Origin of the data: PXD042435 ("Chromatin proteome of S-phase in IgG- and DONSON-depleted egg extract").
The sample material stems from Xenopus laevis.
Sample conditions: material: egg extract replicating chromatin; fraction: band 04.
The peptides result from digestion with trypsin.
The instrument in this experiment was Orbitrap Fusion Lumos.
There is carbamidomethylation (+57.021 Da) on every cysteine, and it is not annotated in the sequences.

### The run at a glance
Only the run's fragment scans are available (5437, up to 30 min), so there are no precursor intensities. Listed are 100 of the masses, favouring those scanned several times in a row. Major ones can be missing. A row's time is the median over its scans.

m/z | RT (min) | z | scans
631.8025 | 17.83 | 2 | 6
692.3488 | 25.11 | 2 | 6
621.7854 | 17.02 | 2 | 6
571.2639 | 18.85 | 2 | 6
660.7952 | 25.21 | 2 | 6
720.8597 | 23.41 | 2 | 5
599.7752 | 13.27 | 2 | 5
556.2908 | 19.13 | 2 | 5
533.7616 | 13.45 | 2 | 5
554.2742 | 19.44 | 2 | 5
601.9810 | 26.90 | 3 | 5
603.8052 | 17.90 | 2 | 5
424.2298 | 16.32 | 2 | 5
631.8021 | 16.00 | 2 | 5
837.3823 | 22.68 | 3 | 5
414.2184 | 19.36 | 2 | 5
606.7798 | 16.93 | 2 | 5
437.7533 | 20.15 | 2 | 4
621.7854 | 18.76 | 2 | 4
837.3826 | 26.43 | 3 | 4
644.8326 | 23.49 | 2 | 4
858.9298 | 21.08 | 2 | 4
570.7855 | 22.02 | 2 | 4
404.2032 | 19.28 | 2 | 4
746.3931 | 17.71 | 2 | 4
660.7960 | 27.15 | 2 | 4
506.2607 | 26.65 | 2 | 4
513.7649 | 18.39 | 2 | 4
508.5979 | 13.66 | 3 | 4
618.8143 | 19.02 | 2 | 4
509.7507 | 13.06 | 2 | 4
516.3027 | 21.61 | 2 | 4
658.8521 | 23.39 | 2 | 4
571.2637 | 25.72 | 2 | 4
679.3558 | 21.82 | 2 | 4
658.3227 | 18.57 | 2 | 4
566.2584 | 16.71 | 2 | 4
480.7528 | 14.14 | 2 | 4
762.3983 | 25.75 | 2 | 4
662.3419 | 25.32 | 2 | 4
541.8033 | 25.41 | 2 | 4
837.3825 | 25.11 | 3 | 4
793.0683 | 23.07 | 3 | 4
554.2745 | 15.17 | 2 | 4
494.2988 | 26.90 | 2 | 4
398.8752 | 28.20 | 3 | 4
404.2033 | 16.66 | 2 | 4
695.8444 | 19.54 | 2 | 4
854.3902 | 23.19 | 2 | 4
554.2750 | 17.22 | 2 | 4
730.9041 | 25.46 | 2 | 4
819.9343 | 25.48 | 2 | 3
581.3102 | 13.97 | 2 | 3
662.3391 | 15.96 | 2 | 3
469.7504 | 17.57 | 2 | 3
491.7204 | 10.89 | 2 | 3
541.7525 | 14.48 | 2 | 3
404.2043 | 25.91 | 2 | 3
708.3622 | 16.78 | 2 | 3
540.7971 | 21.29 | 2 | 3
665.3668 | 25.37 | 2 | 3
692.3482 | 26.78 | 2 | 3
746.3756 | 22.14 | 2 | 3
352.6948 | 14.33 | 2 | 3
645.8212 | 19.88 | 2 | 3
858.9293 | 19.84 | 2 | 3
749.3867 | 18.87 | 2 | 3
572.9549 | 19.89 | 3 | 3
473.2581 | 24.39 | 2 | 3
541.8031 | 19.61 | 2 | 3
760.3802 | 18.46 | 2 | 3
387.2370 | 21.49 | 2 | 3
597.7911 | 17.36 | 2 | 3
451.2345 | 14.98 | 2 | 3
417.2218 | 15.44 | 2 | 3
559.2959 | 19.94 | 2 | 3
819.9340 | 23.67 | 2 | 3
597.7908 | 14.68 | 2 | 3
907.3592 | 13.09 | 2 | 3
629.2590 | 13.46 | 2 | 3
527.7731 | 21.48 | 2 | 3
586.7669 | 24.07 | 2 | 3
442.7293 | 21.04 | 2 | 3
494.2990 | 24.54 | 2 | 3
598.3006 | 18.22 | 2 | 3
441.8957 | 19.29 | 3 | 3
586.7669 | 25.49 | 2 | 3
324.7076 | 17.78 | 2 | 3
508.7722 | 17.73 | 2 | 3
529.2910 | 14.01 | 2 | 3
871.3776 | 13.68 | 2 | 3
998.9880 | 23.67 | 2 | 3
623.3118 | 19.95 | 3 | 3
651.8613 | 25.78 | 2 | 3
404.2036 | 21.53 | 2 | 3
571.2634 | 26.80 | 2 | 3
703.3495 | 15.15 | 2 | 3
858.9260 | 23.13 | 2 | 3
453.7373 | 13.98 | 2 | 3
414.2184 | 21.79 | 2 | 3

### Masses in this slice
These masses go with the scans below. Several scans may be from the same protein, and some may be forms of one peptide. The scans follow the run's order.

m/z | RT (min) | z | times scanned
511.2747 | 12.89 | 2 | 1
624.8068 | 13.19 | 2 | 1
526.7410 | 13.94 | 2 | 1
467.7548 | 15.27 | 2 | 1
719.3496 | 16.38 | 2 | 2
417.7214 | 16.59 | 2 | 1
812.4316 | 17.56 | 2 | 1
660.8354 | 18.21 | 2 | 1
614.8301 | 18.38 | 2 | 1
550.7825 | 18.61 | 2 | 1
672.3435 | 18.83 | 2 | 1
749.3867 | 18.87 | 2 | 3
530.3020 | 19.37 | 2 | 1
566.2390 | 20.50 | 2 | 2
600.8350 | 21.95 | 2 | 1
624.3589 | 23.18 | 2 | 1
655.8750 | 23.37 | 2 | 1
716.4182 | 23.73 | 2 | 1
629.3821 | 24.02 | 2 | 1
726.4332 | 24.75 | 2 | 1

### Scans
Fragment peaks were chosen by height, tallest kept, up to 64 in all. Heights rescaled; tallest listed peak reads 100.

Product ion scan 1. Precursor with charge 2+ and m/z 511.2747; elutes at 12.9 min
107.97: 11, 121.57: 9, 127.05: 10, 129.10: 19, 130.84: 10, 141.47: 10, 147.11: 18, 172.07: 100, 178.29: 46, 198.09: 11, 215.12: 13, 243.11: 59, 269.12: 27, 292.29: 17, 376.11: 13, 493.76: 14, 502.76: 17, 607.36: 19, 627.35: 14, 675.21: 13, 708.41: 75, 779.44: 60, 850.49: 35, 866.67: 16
Best candidate: GNAATNAFKK - confident
Protein: Bifunctional 3'-5' exonuclease/ATP-dependent helicase WRN (FFA-1, Q6GPM6)
Peak assignments: 147.11 [y1]; 607.36 [y5]; 708.41 [y6]; 779.44 [y7]; 850.49 [y8]; 172.07 [b2]; 243.11 [b3]; 129.10 [y1-18]; 215.12 [a3]; 502.76 [precursor-17(2+)]

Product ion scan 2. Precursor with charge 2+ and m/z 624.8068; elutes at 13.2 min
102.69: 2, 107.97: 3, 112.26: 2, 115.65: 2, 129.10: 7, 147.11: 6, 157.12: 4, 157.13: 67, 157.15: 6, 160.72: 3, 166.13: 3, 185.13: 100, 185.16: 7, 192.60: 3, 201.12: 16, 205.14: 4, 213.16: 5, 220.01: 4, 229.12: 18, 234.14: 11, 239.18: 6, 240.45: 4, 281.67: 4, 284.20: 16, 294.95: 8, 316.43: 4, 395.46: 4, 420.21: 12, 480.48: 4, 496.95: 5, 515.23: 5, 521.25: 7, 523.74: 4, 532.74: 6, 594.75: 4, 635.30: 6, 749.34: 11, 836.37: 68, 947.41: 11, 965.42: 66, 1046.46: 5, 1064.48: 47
Best candidate: ALVESNNTGESK - confident
Protein: Nucleoporin NUP188 (nup188.S, A0A1L8F1N1)
Peak assignments: 147.11 [y1]; 234.14 [y2]; 420.21 [y4]; 521.25 [y5]; 635.30 [y6]; 749.34 [y7]; 836.37 [y8]; 965.42 [y9]; 1064.48 [y10]; 532.74 [y10(2+)]; 185.13 [b2]; 284.20 [b3]; 129.10 [y1-18]; 947.41 [y9-18]; 523.74 [y10-18(2+)]; 157.13 [a2]; 185.16 [internal LV-28]; 201.12 [internal VE-28]; 213.16 [internal LV]; 229.12 [internal VE]

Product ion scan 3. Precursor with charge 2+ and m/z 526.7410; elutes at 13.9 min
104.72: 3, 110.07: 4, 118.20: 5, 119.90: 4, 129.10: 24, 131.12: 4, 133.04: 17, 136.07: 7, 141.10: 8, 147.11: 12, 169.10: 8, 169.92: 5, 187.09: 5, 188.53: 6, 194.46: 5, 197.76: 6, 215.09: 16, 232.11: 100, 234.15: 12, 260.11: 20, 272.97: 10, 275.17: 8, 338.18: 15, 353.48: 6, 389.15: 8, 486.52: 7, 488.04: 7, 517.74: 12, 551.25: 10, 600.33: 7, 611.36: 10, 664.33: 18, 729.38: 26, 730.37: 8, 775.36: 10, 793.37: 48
Best candidate: CVELM[Oxidation]EQK - fairly confident
Protein: Nucleoporin NUP188 (nup188.S, A0A1L8F1N1)
Peak assignments: 147.11 [y1]; 275.17 [y2]; 551.25 [y4]; 664.33 [y5]; 793.37 [y6]; 260.11 [b2]; 389.15 [b3]; 129.10 [y1-18]; 600.33 [y5-64]; 729.38 [y6-64]; 775.36 [y6-18]; 133.04 [a1]; 232.11 [a2]; 517.74 [precursor-18(2+)]

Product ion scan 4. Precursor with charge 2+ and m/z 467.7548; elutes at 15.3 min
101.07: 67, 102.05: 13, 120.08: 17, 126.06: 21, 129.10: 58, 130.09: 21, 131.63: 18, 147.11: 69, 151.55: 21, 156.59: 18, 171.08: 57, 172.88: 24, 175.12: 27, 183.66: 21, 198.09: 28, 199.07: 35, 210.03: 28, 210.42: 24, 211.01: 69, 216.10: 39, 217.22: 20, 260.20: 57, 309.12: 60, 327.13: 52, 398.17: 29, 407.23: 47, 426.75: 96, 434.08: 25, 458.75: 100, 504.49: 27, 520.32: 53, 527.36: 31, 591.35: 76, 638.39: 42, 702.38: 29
Best candidate: QSQALM[Oxidation]LK - confident
Protein: Nucleoporin NUP188 (nup188.S, A0A1L8F1N1)
Peak assignments: 147.11 [y1]; 260.20 [y2]; 407.23 [y3]; 520.32 [y4]; 591.35 [y5]; 216.10 [b2]; 129.10 [y1-18]; 130.09 [y1-17]; 527.36 [y5-64]; 702.38 [y6-17]; 198.09 [b2-18]; 199.07 [b2-17]; 327.13 [b3-17]; 398.17 [b4-17]; 101.07 [a1]; 458.75 [precursor-18(2+)]

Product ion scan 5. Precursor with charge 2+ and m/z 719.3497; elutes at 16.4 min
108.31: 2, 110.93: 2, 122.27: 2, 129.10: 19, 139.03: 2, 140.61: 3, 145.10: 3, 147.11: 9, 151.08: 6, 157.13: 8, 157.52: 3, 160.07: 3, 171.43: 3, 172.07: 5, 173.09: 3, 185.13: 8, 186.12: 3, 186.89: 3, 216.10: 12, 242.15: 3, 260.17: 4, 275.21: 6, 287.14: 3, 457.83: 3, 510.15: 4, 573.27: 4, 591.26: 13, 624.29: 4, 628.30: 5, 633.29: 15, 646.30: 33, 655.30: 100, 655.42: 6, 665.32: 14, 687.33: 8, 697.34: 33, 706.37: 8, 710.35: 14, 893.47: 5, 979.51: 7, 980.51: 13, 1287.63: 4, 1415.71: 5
Best candidate: unidentified

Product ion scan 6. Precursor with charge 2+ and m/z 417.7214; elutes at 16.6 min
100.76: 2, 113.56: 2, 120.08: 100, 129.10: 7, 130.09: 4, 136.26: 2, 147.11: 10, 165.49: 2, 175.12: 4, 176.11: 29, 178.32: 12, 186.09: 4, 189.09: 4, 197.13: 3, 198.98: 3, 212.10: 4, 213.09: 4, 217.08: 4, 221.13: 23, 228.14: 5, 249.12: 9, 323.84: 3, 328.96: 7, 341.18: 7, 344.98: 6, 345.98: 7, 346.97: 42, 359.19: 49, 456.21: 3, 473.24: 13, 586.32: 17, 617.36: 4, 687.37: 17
Best candidate: FTLNPDK - confident
Protein: Nucleoporin NUP188 (nup188.S, A0A1L8F1N1)
Peak assignments: 147.11 [y1]; 359.19 [y3]; 473.24 [y4]; 586.32 [y5]; 687.37 [y6]; 249.12 [b2]; 129.10 [y1-18]; 130.09 [y1-17]; 341.18 [y3-18]; 456.21 [y4-17]; 221.13 [a2]; 212.10 [internal NP]; 213.09 [internal PD]; 228.14 [internal LN]; 120.08 [Imm-F]

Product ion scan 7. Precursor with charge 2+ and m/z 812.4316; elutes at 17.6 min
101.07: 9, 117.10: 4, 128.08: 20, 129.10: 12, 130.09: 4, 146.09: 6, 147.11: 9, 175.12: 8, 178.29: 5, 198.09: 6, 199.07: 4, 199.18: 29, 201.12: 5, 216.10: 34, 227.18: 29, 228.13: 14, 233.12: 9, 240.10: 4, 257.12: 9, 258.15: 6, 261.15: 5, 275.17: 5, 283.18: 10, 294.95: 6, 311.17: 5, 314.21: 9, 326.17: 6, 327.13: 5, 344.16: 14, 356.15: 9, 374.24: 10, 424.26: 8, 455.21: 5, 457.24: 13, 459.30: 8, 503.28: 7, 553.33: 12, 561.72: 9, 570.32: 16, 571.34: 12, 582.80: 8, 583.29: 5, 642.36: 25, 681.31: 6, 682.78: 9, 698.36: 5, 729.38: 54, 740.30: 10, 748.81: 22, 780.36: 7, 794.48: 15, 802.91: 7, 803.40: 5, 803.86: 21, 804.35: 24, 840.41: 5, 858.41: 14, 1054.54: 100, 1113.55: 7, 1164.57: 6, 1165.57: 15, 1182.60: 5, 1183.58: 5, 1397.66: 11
Best candidate: ILSQQPVEPEEVQK - confident
Protein: Zinc finger protein Rlf isoform X1 (rlf.S, A0A1L8H7Z5)
Peak assignments: 147.11 [y1]; 275.17 [y2]; 374.24 [y3]; 503.28 [y4]; 729.38 [y6]; 858.41 [y7]; 1054.54 [y9]; 1182.60 [y10]; 227.18 [b2]; 314.21 [b3]; 570.32 [b5]; 129.10 [y1-18]; 130.09 [y1-17]; 258.15 [y2-17]; 840.41 [y7-18]; 1165.57 [y10-17]; 582.80 [y10-18(2+)]; 583.29 [y10-17(2+)]; 424.26 [b4-18]; 199.18 [a2]; 198.09 [internal SQ-18]; 201.12 [internal LS]; 216.10 [internal SQ]; 228.13 [internal VQ]; 257.12 [internal QQ]; 326.17 [internal PVE]; 344.16 [internal SQQ]; 356.15 [internal EPE]; 455.21 [internal VEPE]; 457.24 [internal LSQQ]; 681.31 [internal PVEPEE]; 101.07 [Imm-Q]

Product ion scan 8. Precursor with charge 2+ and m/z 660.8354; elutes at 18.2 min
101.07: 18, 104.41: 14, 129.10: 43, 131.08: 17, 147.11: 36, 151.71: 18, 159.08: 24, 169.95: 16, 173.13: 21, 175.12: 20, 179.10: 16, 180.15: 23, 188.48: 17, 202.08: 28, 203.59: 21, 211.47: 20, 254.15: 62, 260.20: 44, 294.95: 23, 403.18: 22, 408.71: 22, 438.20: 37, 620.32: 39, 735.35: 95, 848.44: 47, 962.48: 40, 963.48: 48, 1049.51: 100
Best candidate: GTISNLDSSADLK - confident
Protein: Zinc finger protein 518A (znf518a.L, A0A1L8FJ56)
Peak assignments: 147.11 [y1]; 260.20 [y2]; 620.32 [y6]; 735.35 [y7]; 848.44 [y8]; 962.48 [y9]; 1049.51 [y10]; 159.08 [b2]; 129.10 [y1-18]; 254.15 [b3-18]; 131.08 [a2]; 202.08 [internal SN]; 403.18 [internal LDSS]; 963.48 [y9 13C]

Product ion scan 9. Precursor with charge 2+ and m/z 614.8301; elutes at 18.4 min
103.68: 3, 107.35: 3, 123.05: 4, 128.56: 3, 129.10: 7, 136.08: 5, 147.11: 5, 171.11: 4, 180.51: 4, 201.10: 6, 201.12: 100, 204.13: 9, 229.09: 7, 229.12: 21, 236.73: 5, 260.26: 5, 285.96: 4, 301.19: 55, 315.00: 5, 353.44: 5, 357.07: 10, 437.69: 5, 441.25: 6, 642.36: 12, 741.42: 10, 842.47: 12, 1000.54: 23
Best candidate: DIGTTVNNLPGK - confident
Protein: Zinc finger protein 518A (znf518a.L, A0A1L8FJ56)
Peak assignments: 147.11 [y1]; 204.13 [y2]; 301.19 [y3]; 642.36 [y6]; 741.42 [y7]; 842.47 [y8]; 1000.54 [y10]; 229.12 [b2]; 129.10 [y1-18]; 201.12 [a2]; 229.09 [internal NN]

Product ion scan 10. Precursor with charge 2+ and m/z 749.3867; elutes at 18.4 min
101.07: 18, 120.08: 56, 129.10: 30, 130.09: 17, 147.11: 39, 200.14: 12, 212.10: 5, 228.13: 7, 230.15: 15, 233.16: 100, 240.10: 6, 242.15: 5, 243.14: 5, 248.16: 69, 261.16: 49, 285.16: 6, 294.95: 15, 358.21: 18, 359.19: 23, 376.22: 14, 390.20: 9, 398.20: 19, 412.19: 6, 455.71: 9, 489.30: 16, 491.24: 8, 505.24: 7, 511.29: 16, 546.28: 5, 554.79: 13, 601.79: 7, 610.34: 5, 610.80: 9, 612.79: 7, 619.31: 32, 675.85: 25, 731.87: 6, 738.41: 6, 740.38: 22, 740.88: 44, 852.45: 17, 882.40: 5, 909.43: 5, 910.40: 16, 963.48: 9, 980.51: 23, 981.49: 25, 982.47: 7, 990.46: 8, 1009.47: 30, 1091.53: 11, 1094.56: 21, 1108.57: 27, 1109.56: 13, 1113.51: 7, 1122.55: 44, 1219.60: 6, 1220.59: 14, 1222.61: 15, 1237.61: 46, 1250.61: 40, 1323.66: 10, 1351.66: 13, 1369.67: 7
Best candidate: none found

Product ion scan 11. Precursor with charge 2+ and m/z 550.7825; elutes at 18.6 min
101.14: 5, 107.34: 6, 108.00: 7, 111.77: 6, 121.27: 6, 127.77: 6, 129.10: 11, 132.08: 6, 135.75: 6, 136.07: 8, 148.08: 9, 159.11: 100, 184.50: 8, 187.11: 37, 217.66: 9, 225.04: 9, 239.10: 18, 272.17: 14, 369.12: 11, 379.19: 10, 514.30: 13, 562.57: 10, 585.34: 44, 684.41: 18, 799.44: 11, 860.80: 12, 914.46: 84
Best candidate: SVDDVAELPR - confident
Protein: Zinc finger protein 518A (znf518a.L, A0A1L8FJ56)
Peak assignments: 272.17 [y2]; 514.30 [y4]; 585.34 [y5]; 684.41 [y6]; 799.44 [y7]; 914.46 [y8]; 187.11 [b2]; 159.11 [a2]

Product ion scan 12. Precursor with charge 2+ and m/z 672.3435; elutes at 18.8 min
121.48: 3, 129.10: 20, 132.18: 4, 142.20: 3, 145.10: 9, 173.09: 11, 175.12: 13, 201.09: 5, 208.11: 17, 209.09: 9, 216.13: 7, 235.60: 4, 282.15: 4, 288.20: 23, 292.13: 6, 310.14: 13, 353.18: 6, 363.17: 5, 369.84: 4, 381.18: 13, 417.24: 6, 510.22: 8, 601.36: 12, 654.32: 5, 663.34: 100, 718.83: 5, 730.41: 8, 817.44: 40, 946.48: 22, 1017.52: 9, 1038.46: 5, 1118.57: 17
Best candidate: QPTAESEALELR - confident
Protein: Nucleoporin NUP188 (nup188.S, A0A1L8F1N1)
Peak assignments: 175.12 [y1]; 288.20 [y2]; 417.24 [y3]; 601.36 [y5]; 730.41 [y6]; 817.44 [y7]; 946.48 [y8]; 1017.52 [y9]; 1118.57 [y10]; 208.11 [b2-18]; 209.09 [b2-17]; 310.14 [b3-17]; 381.18 [b4-17]; 510.22 [b5-17]; 663.34 [precursor-18(2+)]; 145.10 [internal TA-28]; 173.09 [internal TA]; 201.09 [internal AE]

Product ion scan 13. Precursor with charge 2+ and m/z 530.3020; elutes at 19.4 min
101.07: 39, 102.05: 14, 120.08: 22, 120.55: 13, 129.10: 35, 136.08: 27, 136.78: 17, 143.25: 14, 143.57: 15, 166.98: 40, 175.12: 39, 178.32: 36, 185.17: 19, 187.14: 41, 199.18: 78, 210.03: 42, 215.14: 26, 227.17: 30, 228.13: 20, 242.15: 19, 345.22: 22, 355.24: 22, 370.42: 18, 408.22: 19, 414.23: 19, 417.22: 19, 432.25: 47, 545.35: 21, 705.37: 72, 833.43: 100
Best candidate: ILQCLSAVR - confident
Protein: Nucleoporin NUP188 (nup188.S, A0A1L8F1N1)
Peak assignments: 175.12 [y1]; 345.22 [y3]; 432.25 [y4]; 545.35 [y5]; 705.37 [y6]; 833.43 [y7]; 417.22 [y7(2+)]; 227.17 [b2]; 408.22 [y7-18(2+)]; 199.18 [a2]; 101.07 [Imm-Q]

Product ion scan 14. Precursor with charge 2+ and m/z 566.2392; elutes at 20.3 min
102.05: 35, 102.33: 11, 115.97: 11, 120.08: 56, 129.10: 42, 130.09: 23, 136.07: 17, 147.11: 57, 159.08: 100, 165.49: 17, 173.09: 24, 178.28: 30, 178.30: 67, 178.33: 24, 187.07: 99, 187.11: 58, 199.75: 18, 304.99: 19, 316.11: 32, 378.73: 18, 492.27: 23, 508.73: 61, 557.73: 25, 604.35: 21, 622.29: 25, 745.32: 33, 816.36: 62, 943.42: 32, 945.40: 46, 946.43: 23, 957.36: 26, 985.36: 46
Best candidate: no confident match

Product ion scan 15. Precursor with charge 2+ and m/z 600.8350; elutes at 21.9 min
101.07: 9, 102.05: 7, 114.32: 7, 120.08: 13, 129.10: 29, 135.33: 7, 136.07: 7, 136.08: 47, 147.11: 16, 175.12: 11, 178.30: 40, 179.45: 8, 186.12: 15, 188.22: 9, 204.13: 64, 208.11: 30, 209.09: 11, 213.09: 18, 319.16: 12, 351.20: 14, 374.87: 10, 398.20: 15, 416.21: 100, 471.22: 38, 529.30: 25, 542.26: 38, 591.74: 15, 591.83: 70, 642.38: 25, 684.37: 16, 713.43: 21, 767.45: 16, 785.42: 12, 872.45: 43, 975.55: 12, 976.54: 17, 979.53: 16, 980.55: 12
Best candidate: QPVYALLPDGK - confident
Protein: Zinc finger protein 518A (znf518a.L, A0A1L8FJ56)
Peak assignments: 147.11 [y1]; 204.13 [y2]; 319.16 [y3]; 416.21 [y4]; 529.30 [y5]; 642.38 [y6]; 975.55 [y9]; 129.10 [y1-18]; 186.12 [y2-18]; 398.20 [y4-18]; 208.11 [b2-18]; 209.09 [b2-17]; 471.22 [b4-17]; 542.26 [b5-17]; 767.45 [b7-18]; 101.07 [a1]; 591.83 [precursor-18(2+)]; 213.09 [internal PD]; 136.08 [Imm-Y]
Probable co-eluting peptide: ETVSTSFVFGK [z=2] - 351.20 [y3]; 684.37 [y6]; 785.42 [y7]; 872.45 [y8]

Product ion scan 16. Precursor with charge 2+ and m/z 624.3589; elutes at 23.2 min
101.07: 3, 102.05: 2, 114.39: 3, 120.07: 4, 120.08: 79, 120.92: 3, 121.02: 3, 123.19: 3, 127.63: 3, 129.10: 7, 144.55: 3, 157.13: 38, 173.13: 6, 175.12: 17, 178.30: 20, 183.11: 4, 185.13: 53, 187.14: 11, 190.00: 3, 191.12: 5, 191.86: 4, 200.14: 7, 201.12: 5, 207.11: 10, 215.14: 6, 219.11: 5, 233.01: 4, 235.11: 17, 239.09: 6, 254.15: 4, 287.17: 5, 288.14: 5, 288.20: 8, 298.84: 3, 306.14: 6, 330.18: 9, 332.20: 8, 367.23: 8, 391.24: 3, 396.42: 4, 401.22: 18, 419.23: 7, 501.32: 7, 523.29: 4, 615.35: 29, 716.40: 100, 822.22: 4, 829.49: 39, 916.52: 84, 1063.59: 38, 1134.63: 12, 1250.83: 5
Best candidate: LAFSITNNVIR - confident
Protein: Nucleoporin NUP188 (nup188.S, A0A1L8F1N1)
Peak assignments: 175.12 [y1]; 288.20 [y2]; 501.32 [y4]; 615.35 [y5]; 716.40 [y6]; 829.49 [y7]; 916.52 [y8]; 1063.59 [y9]; 1134.63 [y10]; 185.13 [b2]; 332.20 [b3]; 419.23 [b4]; 523.29 [y9-18(2+)]; 401.22 [b4-18]; 157.13 [a2]; 391.24 [a4]; 173.13 [internal SI-28]; 183.11 [internal SI-18]; 187.14 [internal IT-28]; 191.12 [internal AF-28]; 201.12 [internal SI]; 207.11 [internal FS-28]; 215.14 [internal IT]; 219.11 [internal AF]; 235.11 [internal FS]; 306.14 [internal AFS]; 120.08 [Imm-F]

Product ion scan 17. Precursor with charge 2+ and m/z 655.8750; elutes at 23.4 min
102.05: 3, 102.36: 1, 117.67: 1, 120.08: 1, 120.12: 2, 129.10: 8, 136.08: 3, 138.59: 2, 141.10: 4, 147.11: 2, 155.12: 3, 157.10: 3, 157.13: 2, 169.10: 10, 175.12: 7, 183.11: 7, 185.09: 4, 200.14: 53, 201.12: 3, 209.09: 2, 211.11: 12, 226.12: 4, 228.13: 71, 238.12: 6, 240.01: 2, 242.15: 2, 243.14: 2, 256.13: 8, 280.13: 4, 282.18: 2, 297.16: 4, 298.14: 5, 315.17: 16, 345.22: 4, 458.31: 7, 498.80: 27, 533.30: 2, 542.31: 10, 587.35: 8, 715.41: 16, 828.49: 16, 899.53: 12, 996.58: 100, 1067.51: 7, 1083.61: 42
Best candidate: NLSPALQELGLR - confident
Protein: Nucleoporin NUP188 (nup188.S, A0A1L8F1N1)
Peak assignments: 175.12 [y1]; 345.22 [y3]; 458.31 [y4]; 587.35 [y5]; 715.41 [y6]; 828.49 [y7]; 899.53 [y8]; 996.58 [y9]; 498.80 [y9(2+)]; 1083.61 [y10]; 542.31 [y10(2+)]; 228.13 [b2]; 315.17 [b3]; 533.30 [y10-18(2+)]; 211.11 [b2-17]; 297.16 [b3-18]; 298.14 [b3-17]; 200.14 [a2]; 141.10 [internal PA-28]; 157.10 [internal SP-28]; 169.10 [internal PA]; 183.11 [internal LS-18]; 185.09 [internal SP]; 201.12 [internal LS]; 238.12 [internal SPA-18]; 242.15 [internal LQ]; 256.13 [internal SPA]; 282.18 [internal PAL]; 102.05 [Imm-E]

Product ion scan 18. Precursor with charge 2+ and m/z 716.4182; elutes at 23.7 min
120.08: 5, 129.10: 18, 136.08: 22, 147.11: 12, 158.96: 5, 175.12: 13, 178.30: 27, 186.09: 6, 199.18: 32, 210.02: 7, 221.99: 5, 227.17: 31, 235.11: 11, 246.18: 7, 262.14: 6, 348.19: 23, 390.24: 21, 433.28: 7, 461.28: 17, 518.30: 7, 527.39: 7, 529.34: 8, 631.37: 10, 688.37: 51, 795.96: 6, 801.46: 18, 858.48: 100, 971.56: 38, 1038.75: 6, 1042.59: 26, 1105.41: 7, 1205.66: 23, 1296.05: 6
Best candidate: LLYALGLGQTNLR - confident
Protein: Nucleoporin NUP188 (nup188.S, A0A1L8F1N1)
Peak assignments: 175.12 [y1]; 688.37 [y6]; 801.46 [y7]; 858.48 [y8]; 971.56 [y9]; 1042.59 [y10]; 1205.66 [y11]; 227.17 [b2]; 390.24 [b3]; 461.28 [b4]; 199.18 [a2]; 433.28 [a4]; 186.09 [internal GQ]; 235.11 [internal YA]; 348.19 [internal LYA]; 136.08 [Imm-Y]

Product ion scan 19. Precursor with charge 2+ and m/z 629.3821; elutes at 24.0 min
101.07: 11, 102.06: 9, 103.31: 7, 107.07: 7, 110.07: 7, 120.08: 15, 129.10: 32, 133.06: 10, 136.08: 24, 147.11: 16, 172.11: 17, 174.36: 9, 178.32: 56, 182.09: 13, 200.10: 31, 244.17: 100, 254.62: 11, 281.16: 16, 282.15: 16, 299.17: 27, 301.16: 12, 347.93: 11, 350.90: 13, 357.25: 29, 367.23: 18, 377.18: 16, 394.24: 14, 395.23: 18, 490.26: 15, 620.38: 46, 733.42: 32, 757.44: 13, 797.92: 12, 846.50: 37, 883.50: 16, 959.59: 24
Best candidate: QAVLLNYVLPK - confident
Protein: Zinc finger protein 518A (znf518a.L, A0A1L8FJ56)
Peak assignments: 147.11 [y1]; 244.17 [y2]; 357.25 [y3]; 733.42 [y6]; 846.50 [y7]; 959.59 [y8]; 200.10 [b2]; 299.17 [b3]; 129.10 [y1-18]; 182.09 [b2-18]; 281.16 [b3-18]; 282.15 [b3-17]; 394.24 [b4-18]; 395.23 [b4-17]; 883.50 [b8-18]; 101.07 [a1]; 172.11 [a2]; 620.38 [precursor-18(2+)]; 377.18 [internal NYV]; 490.26 [internal LNYV]; 136.08 [Imm-Y]

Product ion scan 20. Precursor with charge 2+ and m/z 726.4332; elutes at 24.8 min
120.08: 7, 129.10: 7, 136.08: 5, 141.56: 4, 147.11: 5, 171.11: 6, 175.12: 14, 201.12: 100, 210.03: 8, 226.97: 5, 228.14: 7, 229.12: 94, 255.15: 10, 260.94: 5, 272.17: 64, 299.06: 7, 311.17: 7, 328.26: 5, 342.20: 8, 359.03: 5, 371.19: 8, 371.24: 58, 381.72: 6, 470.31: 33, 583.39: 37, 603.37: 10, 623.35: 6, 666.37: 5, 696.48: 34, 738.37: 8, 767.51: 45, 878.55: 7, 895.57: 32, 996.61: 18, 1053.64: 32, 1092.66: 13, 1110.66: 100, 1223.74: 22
Best candidate: DILGGTQALLVVPR - confident
Protein: Nucleoporin NUP188 (nup188.S, A0A1L8F1N1)
Peak assignments: 175.12 [y1]; 272.17 [y2]; 371.24 [y3]; 470.31 [y4]; 583.39 [y5]; 696.48 [y6]; 767.51 [y7]; 895.57 [y8]; 996.61 [y9]; 1053.64 [y10]; 1110.66 [y11]; 1223.74 [y12]; 229.12 [b2]; 342.20 [b3]; 255.15 [y2-17]; 878.55 [y8-17]; 1092.66 [y11-18]; 603.37 [y12-18(2+)]; 201.12 [a2]; 171.11 [internal LG]; 228.14 [internal LGG]

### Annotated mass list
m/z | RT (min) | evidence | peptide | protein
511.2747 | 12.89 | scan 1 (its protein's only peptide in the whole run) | GNAATNAFKK | FFA-1 (rests on one peptide)
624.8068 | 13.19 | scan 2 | ALVESNNTGESK | nup188.S
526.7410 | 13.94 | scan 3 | CVELM[Oxidation]EQK | nup188.S
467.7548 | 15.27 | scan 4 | QSQALM[Oxidation]LK | nup188.S
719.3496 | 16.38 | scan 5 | not assigned | -
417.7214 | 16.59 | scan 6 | FTLNPDK | nup188.S
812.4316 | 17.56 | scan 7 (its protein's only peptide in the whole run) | ILSQQPVEPEEVQK | rlf.S (rests on one peptide)
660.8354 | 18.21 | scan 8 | GTISNLDSSADLK | znf518a.L
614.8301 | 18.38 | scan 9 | DIGTTVNNLPGK | znf518a.L
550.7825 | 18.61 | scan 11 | SVDDVAELPR | znf518a.L
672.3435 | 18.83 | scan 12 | QPTAESEALELR | nup188.S
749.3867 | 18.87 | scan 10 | not assigned | -
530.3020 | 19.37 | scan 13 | ILQCLSAVR | nup188.S
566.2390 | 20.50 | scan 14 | not assigned | -
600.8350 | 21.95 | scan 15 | QPVYALLPDGK | znf518a.L
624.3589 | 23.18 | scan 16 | LAFSITNNVIR | nup188.S
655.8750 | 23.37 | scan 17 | NLSPALQELGLR | nup188.S
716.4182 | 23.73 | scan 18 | LLYALGLGQTNLR | nup188.S
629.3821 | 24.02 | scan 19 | QAVLLNYVLPK | znf518a.L
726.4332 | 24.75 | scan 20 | DILGGTQALLVVPR | nup188.S

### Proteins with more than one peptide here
- Scans 2, 3, 4, 6, 12, 13, 16, 17, 18 and 20: 10 peptides of Nucleoporin NUP188 (nup188.S, A0A1L8F1N1). These scans cover residues 65-76, 116-123, 160-167, 331-337, 500-512, 810-820, 1128-1141, 1425-1433, 1523-1534 and 1624-1635 of its 1739 residues.
- Scans 8, 9, 11, 15 and 19: 5 peptides of Zinc finger protein 518A (znf518a.L, A0A1L8FJ56). These scans cover residues 93-105, 952-963, 1009-1030 and 1182-1191 of its 1384 residues.